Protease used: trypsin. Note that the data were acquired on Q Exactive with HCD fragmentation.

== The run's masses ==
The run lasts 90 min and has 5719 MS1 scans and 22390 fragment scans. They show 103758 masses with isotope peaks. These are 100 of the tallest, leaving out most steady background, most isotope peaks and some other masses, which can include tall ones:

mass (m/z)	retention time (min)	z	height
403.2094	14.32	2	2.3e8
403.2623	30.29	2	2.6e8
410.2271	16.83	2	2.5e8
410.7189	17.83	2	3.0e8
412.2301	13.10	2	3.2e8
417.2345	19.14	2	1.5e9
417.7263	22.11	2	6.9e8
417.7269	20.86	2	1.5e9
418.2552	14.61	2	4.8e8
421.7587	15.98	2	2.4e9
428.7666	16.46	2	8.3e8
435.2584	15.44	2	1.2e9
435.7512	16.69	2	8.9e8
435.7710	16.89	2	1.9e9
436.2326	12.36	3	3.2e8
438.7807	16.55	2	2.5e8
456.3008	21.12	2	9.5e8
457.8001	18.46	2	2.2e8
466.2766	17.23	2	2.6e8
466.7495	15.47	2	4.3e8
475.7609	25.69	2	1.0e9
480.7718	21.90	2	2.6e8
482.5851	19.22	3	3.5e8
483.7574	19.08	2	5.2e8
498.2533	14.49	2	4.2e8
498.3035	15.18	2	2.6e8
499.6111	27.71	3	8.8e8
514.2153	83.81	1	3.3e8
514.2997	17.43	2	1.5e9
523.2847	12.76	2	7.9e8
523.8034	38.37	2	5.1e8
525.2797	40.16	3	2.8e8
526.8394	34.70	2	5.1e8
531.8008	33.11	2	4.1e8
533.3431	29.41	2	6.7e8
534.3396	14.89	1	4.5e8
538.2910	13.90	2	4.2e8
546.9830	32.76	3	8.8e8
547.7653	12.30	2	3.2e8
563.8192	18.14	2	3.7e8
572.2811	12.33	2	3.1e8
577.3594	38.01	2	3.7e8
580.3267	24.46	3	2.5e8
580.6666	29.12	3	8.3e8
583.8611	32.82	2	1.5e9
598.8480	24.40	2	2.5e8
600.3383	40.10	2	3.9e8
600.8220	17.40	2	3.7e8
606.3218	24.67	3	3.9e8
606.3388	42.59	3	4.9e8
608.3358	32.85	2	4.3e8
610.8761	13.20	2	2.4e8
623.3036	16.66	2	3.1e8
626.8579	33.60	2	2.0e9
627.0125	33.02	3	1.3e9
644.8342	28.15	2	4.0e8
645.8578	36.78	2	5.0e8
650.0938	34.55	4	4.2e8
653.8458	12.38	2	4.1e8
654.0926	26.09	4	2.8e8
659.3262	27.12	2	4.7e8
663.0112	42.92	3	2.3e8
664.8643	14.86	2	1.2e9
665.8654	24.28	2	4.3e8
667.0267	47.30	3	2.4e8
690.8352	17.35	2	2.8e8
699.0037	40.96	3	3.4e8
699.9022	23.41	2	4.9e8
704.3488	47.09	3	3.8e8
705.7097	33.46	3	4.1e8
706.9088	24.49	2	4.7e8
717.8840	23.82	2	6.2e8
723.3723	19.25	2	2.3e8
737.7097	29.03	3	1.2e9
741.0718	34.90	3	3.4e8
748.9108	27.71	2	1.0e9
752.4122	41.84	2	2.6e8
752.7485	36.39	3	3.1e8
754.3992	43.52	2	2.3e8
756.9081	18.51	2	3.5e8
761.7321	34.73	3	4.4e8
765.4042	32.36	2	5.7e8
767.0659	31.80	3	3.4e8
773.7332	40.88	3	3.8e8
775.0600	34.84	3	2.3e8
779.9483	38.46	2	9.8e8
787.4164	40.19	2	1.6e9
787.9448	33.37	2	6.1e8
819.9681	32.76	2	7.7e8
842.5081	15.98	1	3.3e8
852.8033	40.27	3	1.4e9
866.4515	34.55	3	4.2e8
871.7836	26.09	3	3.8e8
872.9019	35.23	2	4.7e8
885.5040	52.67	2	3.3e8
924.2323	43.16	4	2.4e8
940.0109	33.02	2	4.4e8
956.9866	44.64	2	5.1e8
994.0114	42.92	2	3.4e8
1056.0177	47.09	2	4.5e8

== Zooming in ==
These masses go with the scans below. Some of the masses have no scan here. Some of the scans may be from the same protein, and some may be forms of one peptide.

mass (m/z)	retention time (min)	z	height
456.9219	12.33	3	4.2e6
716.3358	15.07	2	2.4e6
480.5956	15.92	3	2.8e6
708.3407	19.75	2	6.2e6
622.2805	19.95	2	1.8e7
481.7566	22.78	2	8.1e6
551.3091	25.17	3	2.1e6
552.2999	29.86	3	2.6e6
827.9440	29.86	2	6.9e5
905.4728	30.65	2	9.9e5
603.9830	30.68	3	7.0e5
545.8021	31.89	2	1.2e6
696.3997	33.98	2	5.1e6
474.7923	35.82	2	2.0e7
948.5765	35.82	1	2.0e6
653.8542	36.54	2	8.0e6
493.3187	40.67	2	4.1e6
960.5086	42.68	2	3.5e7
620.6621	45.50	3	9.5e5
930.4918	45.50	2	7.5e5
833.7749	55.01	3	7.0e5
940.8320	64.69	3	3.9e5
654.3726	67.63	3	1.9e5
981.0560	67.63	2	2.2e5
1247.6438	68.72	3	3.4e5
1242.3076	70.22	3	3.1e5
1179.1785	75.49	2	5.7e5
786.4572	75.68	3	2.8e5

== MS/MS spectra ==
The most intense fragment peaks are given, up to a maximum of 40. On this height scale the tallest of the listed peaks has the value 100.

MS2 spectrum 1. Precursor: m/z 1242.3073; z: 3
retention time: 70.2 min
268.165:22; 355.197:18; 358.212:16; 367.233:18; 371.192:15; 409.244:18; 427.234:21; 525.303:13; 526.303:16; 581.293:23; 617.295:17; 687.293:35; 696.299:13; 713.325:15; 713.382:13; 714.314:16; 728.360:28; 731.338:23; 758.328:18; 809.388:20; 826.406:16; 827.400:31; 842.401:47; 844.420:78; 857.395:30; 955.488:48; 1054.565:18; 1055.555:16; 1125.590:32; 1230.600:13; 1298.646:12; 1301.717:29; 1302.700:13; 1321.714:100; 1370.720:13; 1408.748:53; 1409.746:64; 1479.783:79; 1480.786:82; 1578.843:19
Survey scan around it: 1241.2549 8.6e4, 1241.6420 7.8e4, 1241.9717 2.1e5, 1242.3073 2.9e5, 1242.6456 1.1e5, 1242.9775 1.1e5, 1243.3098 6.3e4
Putative peptide: MAATELNLPFLSVPTATSNDAVASPVAVINFGDYVK as its M+2 isotope
How sure: 0.85
Protein: Glycerol-1-phosphate dehydrogenase [NAD(P)] (Sn-glycerol-1-phosphate dehydrogenase) (G-1-P dehydrogenase)(Enantiomeric glycerophosphate synthase) (COPRO5265_0587, B5Y844, Coprothermobacter proteolyticus)
Fragment ions:
m/z 268.165: internal PVA
m/z 355.197: internal VASP
m/z 358.212: internal LPF
m/z 367.233: internal PVAV
m/z 371.192: internal PTAT
m/z 409.244: y3
m/z 581.293: y5
m/z 617.295: b6
m/z 713.325: b7-H2O
m/z 714.314: b7-NH3
m/z 728.360: y6
m/z 731.338: b7
m/z 826.406: b8-H2O
m/z 827.400: b8-NH3
m/z 842.401: y7
m/z 844.420: b8
m/z 955.488: y8
m/z 1054.565: y9
m/z 1125.590: y10
m/z 1321.714: y12
m/z 1408.748: y13
m/z 1409.746: y13 iso1
m/z 1479.783: y14
m/z 1480.786: y14 iso1
m/z 1578.843: y15

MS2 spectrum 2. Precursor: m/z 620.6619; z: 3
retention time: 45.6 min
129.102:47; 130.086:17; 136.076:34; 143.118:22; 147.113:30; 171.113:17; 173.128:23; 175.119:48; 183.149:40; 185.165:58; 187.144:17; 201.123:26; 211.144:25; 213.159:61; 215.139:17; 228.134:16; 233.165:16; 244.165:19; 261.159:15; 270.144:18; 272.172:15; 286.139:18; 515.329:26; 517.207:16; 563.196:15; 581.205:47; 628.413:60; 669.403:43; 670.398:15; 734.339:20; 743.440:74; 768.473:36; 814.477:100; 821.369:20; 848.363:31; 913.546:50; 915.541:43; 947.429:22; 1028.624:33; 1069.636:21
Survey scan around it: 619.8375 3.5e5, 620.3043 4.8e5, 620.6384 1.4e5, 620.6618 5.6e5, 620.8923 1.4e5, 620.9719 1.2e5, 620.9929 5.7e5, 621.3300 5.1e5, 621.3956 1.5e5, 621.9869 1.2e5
Putative peptide: SM[Oxidation]GAM[Oxidation]APIGVVADLNILR
How sure: 0.99
Protein: Glycerol-1-phosphate dehydrogenase [NAD(P)] (Sn-glycerol-1-phosphate dehydrogenase) (G-1-P dehydrogenase)(Enantiomeric glycerophosphate synthase) (COPRO5265_0587, B5Y844, Coprothermobacter proteolyticus)
Fragment ions:
m/z 175.119: y1
m/z 286.139: internal VAD
m/z 515.329: y4
m/z 517.207: b6-CH4SO
m/z 563.196: b6-H2O
m/z 581.205: b6
m/z 628.413: y5
m/z 743.440: y6
m/z 814.477: y7
m/z 848.363: b9
m/z 913.546: y8
m/z 947.429: b10
m/z 1069.636: y10

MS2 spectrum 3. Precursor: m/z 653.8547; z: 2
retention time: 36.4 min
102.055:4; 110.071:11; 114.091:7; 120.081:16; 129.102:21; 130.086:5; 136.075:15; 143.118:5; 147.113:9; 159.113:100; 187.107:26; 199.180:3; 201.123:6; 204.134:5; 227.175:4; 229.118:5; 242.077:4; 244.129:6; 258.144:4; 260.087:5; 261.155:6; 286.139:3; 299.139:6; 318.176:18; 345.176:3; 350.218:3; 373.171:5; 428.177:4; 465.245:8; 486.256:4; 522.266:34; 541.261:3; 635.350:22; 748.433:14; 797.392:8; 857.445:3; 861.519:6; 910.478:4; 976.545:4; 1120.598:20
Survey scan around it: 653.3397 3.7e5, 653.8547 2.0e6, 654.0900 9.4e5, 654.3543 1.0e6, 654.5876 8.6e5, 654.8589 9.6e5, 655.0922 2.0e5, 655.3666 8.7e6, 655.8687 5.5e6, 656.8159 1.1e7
Putative peptide: SVGSDLLIGFGGGK
How sure: 0.99
Protein: Glycerol-1-phosphate dehydrogenase [NAD(P)] (Sn-glycerol-1-phosphate dehydrogenase) (G-1-P dehydrogenase)(Enantiomeric glycerophosphate synthase) (COPRO5265_0587, B5Y844, Coprothermobacter proteolyticus)
Fragment ions:
m/z 120.081: immonium F
m/z 129.102: y1-H2O
m/z 130.086: y1-NH3
m/z 147.113: y1
m/z 159.113: a2
m/z 187.107: b2
m/z 199.180: internal LL-CO
m/z 201.123: internal DL-CO
m/z 204.134: y2
m/z 227.175: internal LL
m/z 229.118: internal DL
m/z 242.077: internal GSD-H2O
m/z 244.129: b3
m/z 260.087: internal GSD
m/z 261.155: y3
m/z 318.176: y4
m/z 373.171: internal GSDL
m/z 428.177: b5-H2O
m/z 465.245: y5
m/z 522.266: y6
m/z 541.261: b6-H2O
m/z 635.350: y7
m/z 748.433: y8
m/z 861.519: y9
m/z 976.545: y10
m/z 1120.598: y12

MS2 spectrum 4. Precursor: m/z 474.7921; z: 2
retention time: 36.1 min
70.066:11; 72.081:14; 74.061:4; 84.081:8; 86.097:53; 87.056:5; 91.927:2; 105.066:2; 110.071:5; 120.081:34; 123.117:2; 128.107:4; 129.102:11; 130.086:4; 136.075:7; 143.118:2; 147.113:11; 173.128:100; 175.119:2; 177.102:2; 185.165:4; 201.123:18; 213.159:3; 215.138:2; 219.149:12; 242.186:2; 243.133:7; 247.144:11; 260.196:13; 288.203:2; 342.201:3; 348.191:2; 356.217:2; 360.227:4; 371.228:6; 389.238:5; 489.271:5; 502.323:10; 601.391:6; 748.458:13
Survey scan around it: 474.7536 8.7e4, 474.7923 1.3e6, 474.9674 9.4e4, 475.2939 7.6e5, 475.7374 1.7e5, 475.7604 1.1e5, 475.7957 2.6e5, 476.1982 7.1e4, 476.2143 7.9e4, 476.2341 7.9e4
Putative peptide: SIFVIELK
How sure: 0.99
Protein: High-affinity branched-chain amino acid ABC transporter systemsubstrate binding protein LivK (livK, L7VNG0, Thermoclostridium stercorarium)
Fragment ions:
m/z 72.081: immonium V
m/z 84.081: immonium K-NH3
m/z 86.097: immonium L/I
m/z 120.081: immonium F
m/z 129.102: y1-H2O
m/z 130.086: y1-NH3
m/z 147.113: y1
m/z 173.128: a2
m/z 185.165: internal VI-CO
m/z 201.123: b2
m/z 213.159: internal VI
m/z 215.138: internal IE-CO
m/z 219.149: internal FV-CO
m/z 242.186: y2-H2O
m/z 243.133: internal IE
m/z 247.144: internal FV
m/z 260.196: y2
m/z 342.201: internal VIE
m/z 348.191: b3
m/z 356.217: internal IEL
m/z 360.227: internal IFV
m/z 371.228: y3-H2O
m/z 389.238: y3
m/z 489.271: internal FVIE
m/z 502.323: y4
m/z 601.391: y5
m/z 748.458: y6

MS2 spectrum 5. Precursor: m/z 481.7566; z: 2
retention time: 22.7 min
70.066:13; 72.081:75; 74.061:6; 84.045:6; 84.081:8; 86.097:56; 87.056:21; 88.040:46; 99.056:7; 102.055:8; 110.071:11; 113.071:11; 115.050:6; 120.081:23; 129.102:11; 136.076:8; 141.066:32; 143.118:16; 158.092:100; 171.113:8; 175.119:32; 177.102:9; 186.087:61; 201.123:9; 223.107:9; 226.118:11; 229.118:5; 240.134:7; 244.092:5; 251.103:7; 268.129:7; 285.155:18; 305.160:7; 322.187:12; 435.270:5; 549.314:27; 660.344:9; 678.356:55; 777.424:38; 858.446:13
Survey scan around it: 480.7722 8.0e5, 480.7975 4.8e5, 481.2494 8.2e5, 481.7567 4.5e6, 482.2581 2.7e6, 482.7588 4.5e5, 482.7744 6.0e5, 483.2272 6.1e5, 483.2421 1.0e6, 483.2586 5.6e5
Putative peptide: NAVENLFR
How sure: 0.99
Protein: Glycerol-1-phosphate dehydrogenase [NAD(P)] (Sn-glycerol-1-phosphate dehydrogenase) (G-1-P dehydrogenase)(Enantiomeric glycerophosphate synthase) (COPRO5265_0587, B5Y844, Coprothermobacter proteolyticus)
Fragment ions:
m/z 72.081: immonium V
m/z 84.045: immonium E-H2O
m/z 86.097: immonium L/I
m/z 87.056: a1
m/z 102.055: immonium E
m/z 120.081: immonium F
m/z 143.118: internal AV-CO
m/z 158.092: a2
m/z 171.113: internal AV
m/z 175.119: y1
m/z 186.087: b2
m/z 201.123: internal VE-CO
m/z 229.118: internal VE
m/z 244.092: internal EN
m/z 268.129: b3-NH3
m/z 285.155: b3
m/z 305.160: y2-NH3
m/z 322.187: y2
m/z 435.270: y3
m/z 549.314: y4
m/z 660.344: y5-H2O
m/z 678.356: y5
m/z 777.424: y6

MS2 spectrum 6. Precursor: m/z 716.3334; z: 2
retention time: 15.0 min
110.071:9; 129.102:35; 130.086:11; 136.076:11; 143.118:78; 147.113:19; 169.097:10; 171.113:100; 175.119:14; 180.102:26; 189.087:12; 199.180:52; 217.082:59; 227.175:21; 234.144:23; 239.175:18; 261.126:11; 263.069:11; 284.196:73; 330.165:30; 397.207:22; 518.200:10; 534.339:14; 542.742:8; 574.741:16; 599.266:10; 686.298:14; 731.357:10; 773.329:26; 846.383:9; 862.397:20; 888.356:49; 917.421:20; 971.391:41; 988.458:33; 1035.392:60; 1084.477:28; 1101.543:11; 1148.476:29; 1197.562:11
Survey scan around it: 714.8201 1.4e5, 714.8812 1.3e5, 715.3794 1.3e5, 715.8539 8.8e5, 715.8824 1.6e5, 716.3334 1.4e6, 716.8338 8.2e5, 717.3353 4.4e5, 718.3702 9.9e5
Putative peptide: AVIIM[Oxidation]DSSSDYSK
How sure: 0.90
Protein: High-affinity branched-chain amino acid ABC transporter systemsubstrate binding protein LivK (livK, L7VNG0, Thermoclostridium stercorarium)
Fragment ions:
m/z 129.102: y1-H2O
m/z 130.086: y1-NH3
m/z 136.076: immonium Y
m/z 143.118: a2
m/z 147.113: y1
m/z 171.113: b2
m/z 199.180: internal II-CO
m/z 227.175: internal II
m/z 234.144: y2
m/z 261.126: internal IM[Oxidation]
m/z 263.069: internal M[Oxidation]D
m/z 284.196: b3
m/z 397.207: y3
m/z 518.200: y9^2
m/z 542.742: y10-CH4SO^2
m/z 574.741: y10^2
m/z 599.266: y5
m/z 686.298: y6
m/z 773.329: y7
m/z 888.356: y8
m/z 971.391: y9-CH4SO
m/z 1035.392: y9
m/z 1084.477: y10-CH4SO
m/z 1148.476: y10
m/z 1197.562: y11-CH4SO

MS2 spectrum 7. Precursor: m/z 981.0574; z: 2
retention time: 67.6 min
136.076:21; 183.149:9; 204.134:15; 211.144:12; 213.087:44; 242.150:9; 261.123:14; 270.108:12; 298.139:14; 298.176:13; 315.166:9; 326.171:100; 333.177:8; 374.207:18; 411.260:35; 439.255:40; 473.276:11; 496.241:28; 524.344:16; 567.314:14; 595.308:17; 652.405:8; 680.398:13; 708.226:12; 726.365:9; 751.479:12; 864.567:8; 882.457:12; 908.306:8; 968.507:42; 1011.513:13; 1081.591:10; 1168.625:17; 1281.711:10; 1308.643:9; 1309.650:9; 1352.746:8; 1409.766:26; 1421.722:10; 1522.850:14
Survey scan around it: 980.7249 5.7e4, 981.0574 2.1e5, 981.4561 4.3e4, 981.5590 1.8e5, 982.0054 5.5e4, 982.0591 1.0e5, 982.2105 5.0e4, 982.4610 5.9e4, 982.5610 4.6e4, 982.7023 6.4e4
Putative peptide: LPDILGALSLPYIVYEGK
How sure: 0.99
Protein: DNA polymerase I (polA, B5Y8H3, Coprothermobacter proteolyticus)
Fragment ions:
m/z 136.076: immonium Y
m/z 183.149: a2
m/z 204.134: y2
m/z 211.144: b2
m/z 213.087: internal PD
m/z 242.150: internal LGA
m/z 261.123: internal PY
m/z 298.176: a3
m/z 315.166: y3-H2O
m/z 326.171: b3
m/z 333.177: y3
m/z 374.207: internal LPY
m/z 411.260: a4
m/z 439.255: b4
m/z 473.276: internal PYIV
m/z 496.241: y4
m/z 567.314: internal PDILGA
m/z 595.308: y5
m/z 652.405: a7
m/z 680.398: b7
m/z 968.507: y8
m/z 1081.591: y9
m/z 1168.625: y10
m/z 1281.711: y11
m/z 1352.746: y12
m/z 1409.766: y13
m/z 1522.850: y14

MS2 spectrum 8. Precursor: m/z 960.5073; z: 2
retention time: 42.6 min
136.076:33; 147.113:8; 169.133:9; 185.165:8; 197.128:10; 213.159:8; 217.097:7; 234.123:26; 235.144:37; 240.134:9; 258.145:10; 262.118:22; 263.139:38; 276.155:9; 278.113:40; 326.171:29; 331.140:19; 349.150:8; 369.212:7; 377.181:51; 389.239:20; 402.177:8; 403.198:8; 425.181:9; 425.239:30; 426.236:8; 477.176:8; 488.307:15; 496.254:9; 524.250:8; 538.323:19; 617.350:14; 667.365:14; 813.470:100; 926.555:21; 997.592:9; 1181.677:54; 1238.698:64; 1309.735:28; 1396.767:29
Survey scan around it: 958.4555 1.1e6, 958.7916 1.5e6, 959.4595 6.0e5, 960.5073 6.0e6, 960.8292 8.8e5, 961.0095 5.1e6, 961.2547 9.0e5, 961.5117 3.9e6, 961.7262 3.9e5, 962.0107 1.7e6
Putative peptide: not identified

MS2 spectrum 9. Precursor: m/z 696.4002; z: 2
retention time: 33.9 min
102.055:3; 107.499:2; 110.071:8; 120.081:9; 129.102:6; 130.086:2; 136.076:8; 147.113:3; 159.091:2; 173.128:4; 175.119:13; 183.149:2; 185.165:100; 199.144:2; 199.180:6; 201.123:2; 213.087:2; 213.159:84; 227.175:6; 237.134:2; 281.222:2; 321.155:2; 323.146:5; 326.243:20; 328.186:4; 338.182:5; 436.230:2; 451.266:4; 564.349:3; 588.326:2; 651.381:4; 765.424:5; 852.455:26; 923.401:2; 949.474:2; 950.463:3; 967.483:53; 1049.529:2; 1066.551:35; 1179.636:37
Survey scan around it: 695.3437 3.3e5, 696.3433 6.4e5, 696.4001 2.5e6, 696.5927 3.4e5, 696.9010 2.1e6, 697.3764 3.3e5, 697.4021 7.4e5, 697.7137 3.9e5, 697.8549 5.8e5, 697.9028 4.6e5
Putative peptide: VILVDSNSLLYR
How sure: 0.99
Protein: DNA polymerase I (polA, B5Y8H3, Coprothermobacter proteolyticus)
Fragment ions:
m/z 136.076: immonium Y
m/z 173.128: internal SL-CO
m/z 175.119: y1
m/z 185.165: a2
m/z 199.180: internal IL-CO
m/z 201.123: internal SL
m/z 213.159: b2
m/z 227.175: internal IL
m/z 321.155: y2-NH3
m/z 326.243: b3
m/z 328.186: internal LVD
m/z 338.182: y2
m/z 451.266: y3
m/z 564.349: y4
m/z 651.381: y5
m/z 765.424: y6
m/z 852.455: y7
m/z 949.474: y8-H2O
m/z 950.463: y8-NH3
m/z 967.483: y8
m/z 1049.529: y9-NH3
m/z 1066.551: y9
m/z 1179.636: y10

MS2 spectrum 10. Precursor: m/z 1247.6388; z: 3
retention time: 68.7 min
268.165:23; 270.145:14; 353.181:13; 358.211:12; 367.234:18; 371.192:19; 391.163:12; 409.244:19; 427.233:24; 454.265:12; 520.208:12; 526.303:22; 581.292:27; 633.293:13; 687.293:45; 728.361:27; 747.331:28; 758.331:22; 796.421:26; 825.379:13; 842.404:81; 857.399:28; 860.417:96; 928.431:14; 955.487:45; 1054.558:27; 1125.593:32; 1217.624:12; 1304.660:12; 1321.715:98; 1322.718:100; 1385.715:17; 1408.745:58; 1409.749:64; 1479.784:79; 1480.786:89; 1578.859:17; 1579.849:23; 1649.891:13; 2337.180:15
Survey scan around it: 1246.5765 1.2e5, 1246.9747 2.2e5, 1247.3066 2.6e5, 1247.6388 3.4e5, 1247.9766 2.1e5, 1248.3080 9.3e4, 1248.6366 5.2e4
Putative peptide: M[Oxidation]AATELNLPFLSVPTATSNDAVASPVAVINFGDYVK as its M+2 isotope
How sure: 0.90
Alternatives: M[Oxidation]AATELNLPFLSVPTATSN[Deamidated]DAVASPVAVINFGDYVK as its M+1 isotope [0.10]
Protein: Glycerol-1-phosphate dehydrogenase [NAD(P)] (Sn-glycerol-1-phosphate dehydrogenase) (G-1-P dehydrogenase)(Enantiomeric glycerophosphate synthase) (COPRO5265_0587, B5Y844, Coprothermobacter proteolyticus)
Fragment ions for the leading candidate:
m/z 268.165: internal PVA
m/z 270.145: internal PTA
m/z 358.211: internal LPF
m/z 367.234: internal PVAV
m/z 371.192: internal PTAT
m/z 391.163: b4
m/z 409.244: y3
m/z 520.208: b5
m/z 581.292: y5
m/z 633.293: b6
m/z 728.361: y6
m/z 747.331: b7
m/z 796.421: b8-CH4SO
m/z 825.379: y7-NH3
m/z 842.404: y7
m/z 860.417: b8
m/z 955.487: y8
m/z 1054.558: y9
m/z 1125.593: y10
m/z 1217.624: b11
m/z 1304.660: b12
m/z 1321.715: y12
m/z 1322.718: y12 iso1
m/z 1385.715: b13-H2O
m/z 1408.745: y13
m/z 1409.749: y13 iso1
m/z 1479.784: y14
m/z 1480.786: y14 iso1
m/z 1578.859: y15
m/z 1579.849: y15 iso1
m/z 1649.891: y16

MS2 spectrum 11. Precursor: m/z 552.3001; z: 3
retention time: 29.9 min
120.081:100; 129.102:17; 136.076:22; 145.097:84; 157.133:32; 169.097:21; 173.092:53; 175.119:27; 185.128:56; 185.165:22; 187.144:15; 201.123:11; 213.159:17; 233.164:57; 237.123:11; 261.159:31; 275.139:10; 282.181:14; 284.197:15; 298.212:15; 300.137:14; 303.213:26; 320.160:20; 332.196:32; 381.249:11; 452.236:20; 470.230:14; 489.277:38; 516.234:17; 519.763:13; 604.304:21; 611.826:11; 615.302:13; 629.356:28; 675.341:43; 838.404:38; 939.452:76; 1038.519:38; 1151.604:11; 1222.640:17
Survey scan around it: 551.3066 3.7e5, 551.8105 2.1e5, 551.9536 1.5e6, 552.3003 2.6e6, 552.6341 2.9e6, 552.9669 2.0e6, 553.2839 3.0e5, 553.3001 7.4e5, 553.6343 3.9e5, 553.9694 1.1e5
Putative peptide: TAFIALVTYADGEKR
How sure: 0.99
Protein: Large ribosomal subunit protein uL2 (rplB, B5Y985, Coprothermobacter proteolyticus)
Fragment ions:
m/z 120.081: immonium F
m/z 136.076: immonium Y
m/z 145.097: a2
m/z 157.133: internal IA-CO
m/z 173.092: b2
m/z 175.119: y1
m/z 185.128: internal IA
m/z 185.165: internal LV-CO
m/z 201.123: internal VT
m/z 213.159: internal LV
m/z 233.164: internal FI-CO
m/z 261.159: internal FI
m/z 284.197: internal ALV
m/z 298.212: internal IAL
m/z 303.213: y2
m/z 320.160: b3
m/z 332.196: internal AFI
m/z 470.230: y8^2
m/z 489.277: y4
m/z 519.763: y9^2
m/z 604.304: y5
m/z 611.826: y11^2
m/z 675.341: y6
m/z 838.404: y7
m/z 939.452: y8
m/z 1038.519: y9
m/z 1151.604: y10
m/z 1222.640: y11

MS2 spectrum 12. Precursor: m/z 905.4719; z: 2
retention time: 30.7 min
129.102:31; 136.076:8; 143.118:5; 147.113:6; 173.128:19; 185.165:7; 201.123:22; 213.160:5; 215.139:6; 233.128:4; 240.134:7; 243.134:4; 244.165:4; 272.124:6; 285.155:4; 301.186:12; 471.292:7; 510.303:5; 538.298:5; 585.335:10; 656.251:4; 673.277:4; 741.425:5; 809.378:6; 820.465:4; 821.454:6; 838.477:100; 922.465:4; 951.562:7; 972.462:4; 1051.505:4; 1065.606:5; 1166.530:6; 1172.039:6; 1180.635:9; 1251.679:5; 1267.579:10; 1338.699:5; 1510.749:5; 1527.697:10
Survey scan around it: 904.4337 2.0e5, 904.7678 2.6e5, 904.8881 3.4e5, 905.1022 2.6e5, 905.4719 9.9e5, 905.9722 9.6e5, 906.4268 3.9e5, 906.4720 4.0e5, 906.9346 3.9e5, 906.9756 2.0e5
Putative peptide: SLVGDSADNIPGVNGIGPK
How sure: 0.99
Protein: DNA polymerase I (polA, B5Y8H3, Coprothermobacter proteolyticus)
Fragment ions:
m/z 129.102: y1-H2O
m/z 147.113: y1
m/z 173.128: a2
m/z 185.165: internal LV-CO
m/z 201.123: b2
m/z 213.160: internal LV
m/z 244.165: y2
m/z 272.124: internal VGD
m/z 285.155: internal NGI
m/z 301.186: y3
m/z 471.292: y5
m/z 538.298: internal PGVNGI
m/z 585.335: y6
m/z 741.425: y8
m/z 821.454: y9-NH3
m/z 838.477: y9
m/z 951.562: y10
m/z 972.462: b10
m/z 1051.505: b11-H2O
m/z 1065.606: y11
m/z 1180.635: y12
m/z 1251.679: y13
m/z 1338.699: y14
m/z 1510.749: y16

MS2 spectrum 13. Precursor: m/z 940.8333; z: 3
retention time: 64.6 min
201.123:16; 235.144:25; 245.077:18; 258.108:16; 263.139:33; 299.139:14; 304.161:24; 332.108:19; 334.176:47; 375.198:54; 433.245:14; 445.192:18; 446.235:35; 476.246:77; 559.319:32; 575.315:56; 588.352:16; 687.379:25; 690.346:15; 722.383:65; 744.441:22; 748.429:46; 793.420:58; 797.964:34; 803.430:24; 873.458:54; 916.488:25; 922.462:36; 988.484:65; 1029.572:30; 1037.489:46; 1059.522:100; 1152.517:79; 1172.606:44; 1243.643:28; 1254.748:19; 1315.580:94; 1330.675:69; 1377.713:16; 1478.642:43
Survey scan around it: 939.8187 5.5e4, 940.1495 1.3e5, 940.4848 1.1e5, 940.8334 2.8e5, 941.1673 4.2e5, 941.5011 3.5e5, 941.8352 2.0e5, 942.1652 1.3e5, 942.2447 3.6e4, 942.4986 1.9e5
Putative peptide: not identified

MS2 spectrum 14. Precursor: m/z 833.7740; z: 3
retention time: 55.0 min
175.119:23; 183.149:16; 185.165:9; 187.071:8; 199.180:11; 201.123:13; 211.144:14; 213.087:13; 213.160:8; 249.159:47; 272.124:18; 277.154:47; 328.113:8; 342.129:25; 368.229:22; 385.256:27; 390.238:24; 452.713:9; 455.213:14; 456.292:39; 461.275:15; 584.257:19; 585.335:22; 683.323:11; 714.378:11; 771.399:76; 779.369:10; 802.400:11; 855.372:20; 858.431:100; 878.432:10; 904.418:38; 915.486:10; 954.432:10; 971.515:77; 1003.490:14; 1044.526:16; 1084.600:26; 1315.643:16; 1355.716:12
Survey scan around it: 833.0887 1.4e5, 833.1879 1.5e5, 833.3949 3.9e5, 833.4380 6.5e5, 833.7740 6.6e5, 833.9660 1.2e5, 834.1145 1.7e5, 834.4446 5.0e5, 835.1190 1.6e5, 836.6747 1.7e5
Putative peptide: YILAPDEIEVGDVIISGEEAPIR as its M+1 isotope
How sure: 0.99
Protein: Large ribosomal subunit protein uL2 (rplB, B5Y985, Coprothermobacter proteolyticus)
Fragment ions:
m/z 175.119: y1
m/z 183.149: internal PI-CO
m/z 185.165: internal VI-CO
m/z 187.071: internal GE
m/z 201.123: internal IS
m/z 211.144: internal PI
m/z 213.087: internal PD
m/z 213.160: internal VI
m/z 249.159: a2
m/z 272.124: internal VGD
m/z 277.154: b2
m/z 342.129: internal PDE
m/z 368.229: y3-NH3
m/z 385.256: y3
m/z 390.238: b3
m/z 455.213: internal PDEI
m/z 456.292: y4
m/z 461.275: b4
m/z 584.257: internal PDEIE
m/z 585.335: y5
m/z 683.323: internal PDEIEV
m/z 714.378: y6
m/z 771.399: y7
m/z 802.400: b7
m/z 858.431: y8
m/z 915.486: b8
m/z 971.515: y9
m/z 1044.526: b9
m/z 1084.600: y10
m/z 1315.643: b12
m/z 1355.716: y13

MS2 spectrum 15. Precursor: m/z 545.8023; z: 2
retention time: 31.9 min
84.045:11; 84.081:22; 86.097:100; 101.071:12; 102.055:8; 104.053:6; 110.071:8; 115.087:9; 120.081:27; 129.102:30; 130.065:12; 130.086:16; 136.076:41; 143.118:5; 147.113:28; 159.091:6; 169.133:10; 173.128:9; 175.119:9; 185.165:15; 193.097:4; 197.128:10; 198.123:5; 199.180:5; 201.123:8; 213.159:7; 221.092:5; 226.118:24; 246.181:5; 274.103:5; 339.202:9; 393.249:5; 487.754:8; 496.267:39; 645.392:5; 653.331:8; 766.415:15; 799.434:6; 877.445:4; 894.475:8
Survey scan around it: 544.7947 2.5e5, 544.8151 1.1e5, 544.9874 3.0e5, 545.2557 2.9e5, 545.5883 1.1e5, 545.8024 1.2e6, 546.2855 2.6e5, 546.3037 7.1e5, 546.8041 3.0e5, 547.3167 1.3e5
Putative peptide: VPQLMEFVK
How sure: 0.99
Protein: Riboflavin biosynthesis protein RibBA (ribBA, A3DBL8, Acetivibrio thermocellus)
Fragment ions:
m/z 84.045: immonium E-H2O
m/z 84.081: immonium K-NH3
m/z 86.097: immonium L/I
m/z 101.071: immonium Q
m/z 102.055: immonium E
m/z 104.053: immonium M
m/z 120.081: immonium F
m/z 129.102: y1-H2O
m/z 130.086: y1-NH3
m/z 147.113: y1
m/z 169.133: a2
m/z 197.128: b2
m/z 198.123: internal PQ-CO
m/z 226.118: internal PQ
m/z 246.181: y2
m/z 339.202: internal PQL
m/z 393.249: y3
m/z 487.754: y8-NH3^2
m/z 496.267: y8^2
m/z 653.331: y5
m/z 766.415: y6
m/z 877.445: y7-NH3
m/z 894.475: y7

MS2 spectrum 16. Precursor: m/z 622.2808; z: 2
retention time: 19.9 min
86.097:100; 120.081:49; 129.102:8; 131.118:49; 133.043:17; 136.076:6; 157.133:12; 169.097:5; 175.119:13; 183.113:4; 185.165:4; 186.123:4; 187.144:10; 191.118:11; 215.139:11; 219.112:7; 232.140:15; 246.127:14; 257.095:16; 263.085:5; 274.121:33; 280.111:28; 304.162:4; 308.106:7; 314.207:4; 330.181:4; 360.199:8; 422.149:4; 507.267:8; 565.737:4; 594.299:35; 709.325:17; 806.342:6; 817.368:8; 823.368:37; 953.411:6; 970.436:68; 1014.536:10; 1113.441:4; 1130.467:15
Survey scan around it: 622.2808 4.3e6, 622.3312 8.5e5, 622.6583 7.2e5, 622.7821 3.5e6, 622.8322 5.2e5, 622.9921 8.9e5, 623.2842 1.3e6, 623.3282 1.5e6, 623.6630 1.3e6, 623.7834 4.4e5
Putative peptide: IC[Carbamidomethyl]FNDSFQGR
How sure: 0.99
Protein: High-affinity branched-chain amino acid ABC transporter systemsubstrate binding protein LivK (livK, L7VNG0, Thermoclostridium stercorarium)
Fragment ions:
m/z 86.097: immonium L/I
m/z 120.081: immonium F
m/z 133.043: immonium C(cam)
m/z 175.119: y1
m/z 232.140: y2
m/z 246.127: a2
m/z 274.121: b2
m/z 280.111: internal C[Carbamidomethyl]F-CO
m/z 308.106: internal C[Carbamidomethyl]F
m/z 360.199: y3
m/z 422.149: internal C[Carbamidomethyl]FN
m/z 507.267: y4
m/z 565.737: y9^2
m/z 594.299: y5
m/z 709.325: y6
m/z 806.342: y7-NH3
m/z 823.368: y7
m/z 953.411: y8-NH3
m/z 970.436: y8
m/z 1113.441: y9-NH3
m/z 1130.467: y9

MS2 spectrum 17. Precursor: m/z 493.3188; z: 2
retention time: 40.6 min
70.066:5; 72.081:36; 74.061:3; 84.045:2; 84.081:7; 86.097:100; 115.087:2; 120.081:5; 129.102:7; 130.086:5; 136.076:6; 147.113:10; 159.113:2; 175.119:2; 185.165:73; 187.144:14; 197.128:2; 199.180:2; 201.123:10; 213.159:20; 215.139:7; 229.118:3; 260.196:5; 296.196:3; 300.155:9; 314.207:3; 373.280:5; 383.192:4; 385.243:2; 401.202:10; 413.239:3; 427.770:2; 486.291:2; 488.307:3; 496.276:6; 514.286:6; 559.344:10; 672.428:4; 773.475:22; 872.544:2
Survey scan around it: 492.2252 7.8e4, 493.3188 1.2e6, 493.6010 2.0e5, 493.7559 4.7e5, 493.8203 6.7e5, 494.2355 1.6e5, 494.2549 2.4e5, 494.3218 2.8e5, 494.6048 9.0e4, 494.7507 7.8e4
Putative peptide: LVTIADLIK
How sure: 0.99
Protein: Riboflavin biosynthesis protein RibBA (ribBA, A3DBL8, Acetivibrio thermocellus)
Fragment ions:
m/z 72.081: immonium V
m/z 74.061: immonium T
m/z 84.081: immonium K-NH3
m/z 86.097: immonium L/I
m/z 129.102: y1-H2O
m/z 130.086: y1-NH3
m/z 147.113: y1
m/z 185.165: a2
m/z 187.144: internal TI-CO
m/z 197.128: internal TI-H2O
m/z 201.123: internal VT
m/z 213.159: b2
m/z 215.139: internal TI
m/z 229.118: internal DL
m/z 260.196: y2
m/z 296.196: b3-H2O
m/z 300.155: internal IAD
m/z 314.207: b3
m/z 373.280: y3
m/z 385.243: internal VTIA
m/z 401.202: internal TIAD
m/z 413.239: internal IADL
m/z 427.770: y8-H2O^2
m/z 488.307: y4
m/z 559.344: y5
m/z 672.428: y6
m/z 773.475: y7
m/z 872.544: y8

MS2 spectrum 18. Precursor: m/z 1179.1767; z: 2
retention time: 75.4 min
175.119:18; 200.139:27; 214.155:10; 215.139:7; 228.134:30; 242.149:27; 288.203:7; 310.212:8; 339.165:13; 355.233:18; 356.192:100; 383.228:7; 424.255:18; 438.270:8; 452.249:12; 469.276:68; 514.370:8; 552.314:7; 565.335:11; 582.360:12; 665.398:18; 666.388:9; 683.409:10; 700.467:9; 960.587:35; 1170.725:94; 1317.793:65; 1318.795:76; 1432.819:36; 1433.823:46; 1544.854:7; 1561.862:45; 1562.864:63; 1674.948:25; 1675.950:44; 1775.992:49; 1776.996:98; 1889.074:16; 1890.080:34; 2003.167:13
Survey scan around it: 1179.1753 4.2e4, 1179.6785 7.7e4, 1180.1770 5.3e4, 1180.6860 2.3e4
Putative peptide: NLQLITLEDFPIPYSVLLLR
How sure: 0.99
Protein: DNA polymerase I (polA, B5Y8H3, Coprothermobacter proteolyticus)
Fragment ions:
m/z 175.119: y1
m/z 200.139: a2
m/z 214.155: internal LQ-CO
m/z 215.139: internal IT
m/z 228.134: b2
m/z 242.149: internal LQ
m/z 288.203: y2
m/z 339.165: b3-NH3
m/z 355.233: internal LQL
m/z 356.192: b3
m/z 452.249: b4-NH3
m/z 469.276: b4
m/z 514.370: y4
m/z 565.335: b5-NH3
m/z 582.360: b5
m/z 665.398: b6-H2O
m/z 666.388: b6-NH3
m/z 683.409: b6
m/z 700.467: y6
m/z 960.587: y8
m/z 1170.725: y10
m/z 1317.793: y11
m/z 1318.795: y11 iso1
m/z 1432.819: y12
m/z 1433.823: y12 iso1
m/z 1561.862: y13
m/z 1562.864: y13 iso1
m/z 1674.948: y14
m/z 1675.950: y14 iso1
m/z 1775.992: y15
m/z 1776.996: y15 iso1
m/z 1889.074: y16
m/z 1890.080: y16 iso1

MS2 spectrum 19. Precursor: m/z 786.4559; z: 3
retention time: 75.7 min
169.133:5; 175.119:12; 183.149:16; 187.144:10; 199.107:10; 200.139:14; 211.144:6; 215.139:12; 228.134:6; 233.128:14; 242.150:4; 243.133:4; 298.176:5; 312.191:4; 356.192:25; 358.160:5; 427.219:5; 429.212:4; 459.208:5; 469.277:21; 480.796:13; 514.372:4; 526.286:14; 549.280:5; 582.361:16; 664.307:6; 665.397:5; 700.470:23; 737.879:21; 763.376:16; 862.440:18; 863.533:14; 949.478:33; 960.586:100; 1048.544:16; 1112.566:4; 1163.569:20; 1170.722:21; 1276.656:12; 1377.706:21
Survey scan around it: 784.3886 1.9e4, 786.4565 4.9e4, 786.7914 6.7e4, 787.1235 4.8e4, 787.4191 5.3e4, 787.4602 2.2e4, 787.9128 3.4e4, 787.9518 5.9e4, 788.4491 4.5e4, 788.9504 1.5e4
Same neutral mass as scan 18, in a different charge state and at about the same time. Recurring here: scan 18's b3, b4, b5, y1, y4, y6, y8 and y10.
Putative peptide: NLQLITLEDFPIPYSVLLLR
How sure: 0.99
Protein: DNA polymerase I (polA, B5Y8H3, Coprothermobacter proteolyticus)
Fragment ions:
m/z 175.119: y1
m/z 183.149: internal PI-CO
m/z 187.144: internal IT-CO
m/z 200.139: a2
m/z 211.144: internal PI
m/z 215.139: internal IT
m/z 228.134: b2
m/z 242.150: internal LQ
m/z 243.133: internal LE
m/z 356.192: b3
m/z 358.160: internal LED
m/z 459.208: internal TLED
m/z 469.277: b4
m/z 480.796: y8^2
m/z 514.372: y4
m/z 582.361: b5
m/z 665.397: b6-H2O
m/z 700.470: y6
m/z 863.533: y7
m/z 960.586: y8
m/z 1170.722: y10
Probably co-isolated: VPTLDVSVVDLTC[Carbamidomethyl]R [z=2] - b3 298.176, b5 526.286, y4 549.280, y5 664.307, y6 763.376, y7 862.440, y8 949.478, y9 1048.544, y10 1163.569, y11 1276.656, y12 1377.706

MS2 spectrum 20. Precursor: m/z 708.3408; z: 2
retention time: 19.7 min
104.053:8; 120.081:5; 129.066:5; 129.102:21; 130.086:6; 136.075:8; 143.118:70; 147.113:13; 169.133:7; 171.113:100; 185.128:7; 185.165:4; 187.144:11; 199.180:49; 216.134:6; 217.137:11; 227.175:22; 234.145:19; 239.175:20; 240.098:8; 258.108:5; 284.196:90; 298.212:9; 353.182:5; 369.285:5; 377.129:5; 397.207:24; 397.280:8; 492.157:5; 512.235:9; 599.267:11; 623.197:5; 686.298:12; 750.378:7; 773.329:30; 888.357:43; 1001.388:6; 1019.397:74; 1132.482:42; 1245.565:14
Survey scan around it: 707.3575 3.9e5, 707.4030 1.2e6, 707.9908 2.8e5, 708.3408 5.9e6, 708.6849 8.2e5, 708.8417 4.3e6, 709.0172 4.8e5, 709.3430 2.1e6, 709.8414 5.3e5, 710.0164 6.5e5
Against scan 6, this peptide measures about 15.99 Da lighter. Shared peaks include that scan's b3, y1, y2, y3, y5, y6, y7 and y8. Shifted by that mass: scan 6's y9 to 1019.397, y10 to 1132.482.
Putative peptide: AVIIMDSSSDYSK
How sure: 0.99
Protein: High-affinity branched-chain amino acid ABC transporter systemsubstrate binding protein LivK (livK, L7VNG0, Thermoclostridium stercorarium)
Fragment ions:
m/z 104.053: immonium M
m/z 129.102: y1-H2O
m/z 130.086: y1-NH3
m/z 136.075: immonium Y
m/z 143.118: a2
m/z 147.113: y1
m/z 171.113: b2
m/z 199.180: internal II-CO
m/z 216.134: y2-H2O
m/z 227.175: internal II
m/z 234.145: y2
m/z 284.196: b3
m/z 369.285: a4
m/z 377.129: internal DSSS
m/z 397.207: y3
m/z 397.280: b4
m/z 512.235: y4
m/z 599.267: y5
m/z 686.298: y6
m/z 773.329: y7
m/z 888.357: y8
m/z 1001.388: y9-H2O
m/z 1019.397: y9
m/z 1132.482: y10
m/z 1245.565: y11

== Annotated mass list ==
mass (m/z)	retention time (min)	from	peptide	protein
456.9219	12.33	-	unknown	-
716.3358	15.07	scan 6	AVIIM[Oxidation]DSSSDYSK	livK
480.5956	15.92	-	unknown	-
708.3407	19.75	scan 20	AVIIMDSSSDYSK	livK
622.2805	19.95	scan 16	IC[Carbamidomethyl]FNDSFQGR	livK
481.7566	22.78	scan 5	NAVENLFR	Glycerol-1-phosphate dehydrogenase [NAD(P)] (Sn-glycerol-1-phosphate dehydrogenase) (G-1-P dehydrogenase)(Enantiomeric glycerophosphate synthase) (B5Y844)
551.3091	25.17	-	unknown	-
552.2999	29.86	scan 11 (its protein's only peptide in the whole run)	TAFIALVTYADGEKR	rplB (rests on one peptide)
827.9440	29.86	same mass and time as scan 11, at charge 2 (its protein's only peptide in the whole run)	TAFIALVTYADGEKR	rplB (rests on one peptide)
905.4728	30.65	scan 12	SLVGDSADNIPGVNGIGPK	polA
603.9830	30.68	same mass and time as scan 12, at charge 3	SLVGDSADNIPGVNGIGPK	polA
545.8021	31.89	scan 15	VPQLMEFVK	ribBA
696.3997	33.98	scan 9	VILVDSNSLLYR	polA
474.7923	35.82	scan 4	SIFVIELK	livK
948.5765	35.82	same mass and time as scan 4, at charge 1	SIFVIELK	livK
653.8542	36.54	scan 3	SVGSDLLIGFGGGK	Glycerol-1-phosphate dehydrogenase [NAD(P)] (Sn-glycerol-1-phosphate dehydrogenase) (G-1-P dehydrogenase)(Enantiomeric glycerophosphate synthase) (B5Y844)
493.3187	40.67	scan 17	LVTIADLIK	ribBA
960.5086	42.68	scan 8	unknown	-
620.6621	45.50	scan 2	SM[Oxidation]GAM[Oxidation]APIGVVADLNILR	Glycerol-1-phosphate dehydrogenase [NAD(P)] (Sn-glycerol-1-phosphate dehydrogenase) (G-1-P dehydrogenase)(Enantiomeric glycerophosphate synthase) (B5Y844)
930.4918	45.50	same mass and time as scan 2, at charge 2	SM[Oxidation]GAM[Oxidation]APIGVVADLNILR	Glycerol-1-phosphate dehydrogenase [NAD(P)] (Sn-glycerol-1-phosphate dehydrogenase) (G-1-P dehydrogenase)(Enantiomeric glycerophosphate synthase) (B5Y844)
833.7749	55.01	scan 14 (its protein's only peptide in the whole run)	YILAPDEIEVGDVIISGEEAPIR as its M+1 isotope	rplB (rests on one peptide)
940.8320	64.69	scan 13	unknown	-
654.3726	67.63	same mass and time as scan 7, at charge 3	LPDILGALSLPYIVYEGK	polA
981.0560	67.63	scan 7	LPDILGALSLPYIVYEGK	polA
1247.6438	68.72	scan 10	M[Oxidation]AATELNLPFLSVPTATSNDAVASPVAVINFGDYVK as its M+2 isotope	Glycerol-1-phosphate dehydrogenase [NAD(P)] (Sn-glycerol-1-phosphate dehydrogenase) (G-1-P dehydrogenase)(Enantiomeric glycerophosphate synthase) (B5Y844)
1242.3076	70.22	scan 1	MAATELNLPFLSVPTATSNDAVASPVAVINFGDYVK as its M+2 isotope	Glycerol-1-phosphate dehydrogenase [NAD(P)] (Sn-glycerol-1-phosphate dehydrogenase) (G-1-P dehydrogenase)(Enantiomeric glycerophosphate synthase) (B5Y844)
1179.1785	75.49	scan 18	NLQLITLEDFPIPYSVLLLR	polA
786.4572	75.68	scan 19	NLQLITLEDFPIPYSVLLLR	polA

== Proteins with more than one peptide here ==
- Scans 1, 2, 3, 5 and 10: 4 peptides of Glycerol-1-phosphate dehydrogenase [NAD(P)] (Sn-glycerol-1-phosphate dehydrogenase) (G-1-P dehydrogenase)(Enantiomeric glycerophosphate synthase) (COPRO5265_0587, B5Y844, Coprothermobacter proteolyticus). These scans cover residues 78-91, 98-151 and 196-203 of its 348 residues.
- Scans 4, 6, 16 and 20: 3 peptides of High-affinity branched-chain amino acid ABC transporter systemsubstrate binding protein LivK (livK, L7VNG0, Thermoclostridium stercorarium). These scans cover residues 149-158, 173-185 and 365-372 of its 384 residues.
- Scans 7, 9, 12, 18 and 19: 4 peptides of DNA polymerase I (polA, B5Y8H3, Coprothermobacter proteolyticus). These scans cover residues 4-15, 89-106, 179-197 and 222-241 of its 370 residues.
- Scans 11 and 14: 2 peptides of Large ribosomal subunit protein uL2 (rplB, B5Y985, Coprothermobacter proteolyticus). These scans cover residues 89-126 of its 276 residues.
- Scans 15 and 17: 2 peptides of Riboflavin biosynthesis protein RibBA (ribBA, A3DBL8, Acetivibrio thermocellus). These scans cover residues 174-182 and 188-196 of its 413 residues.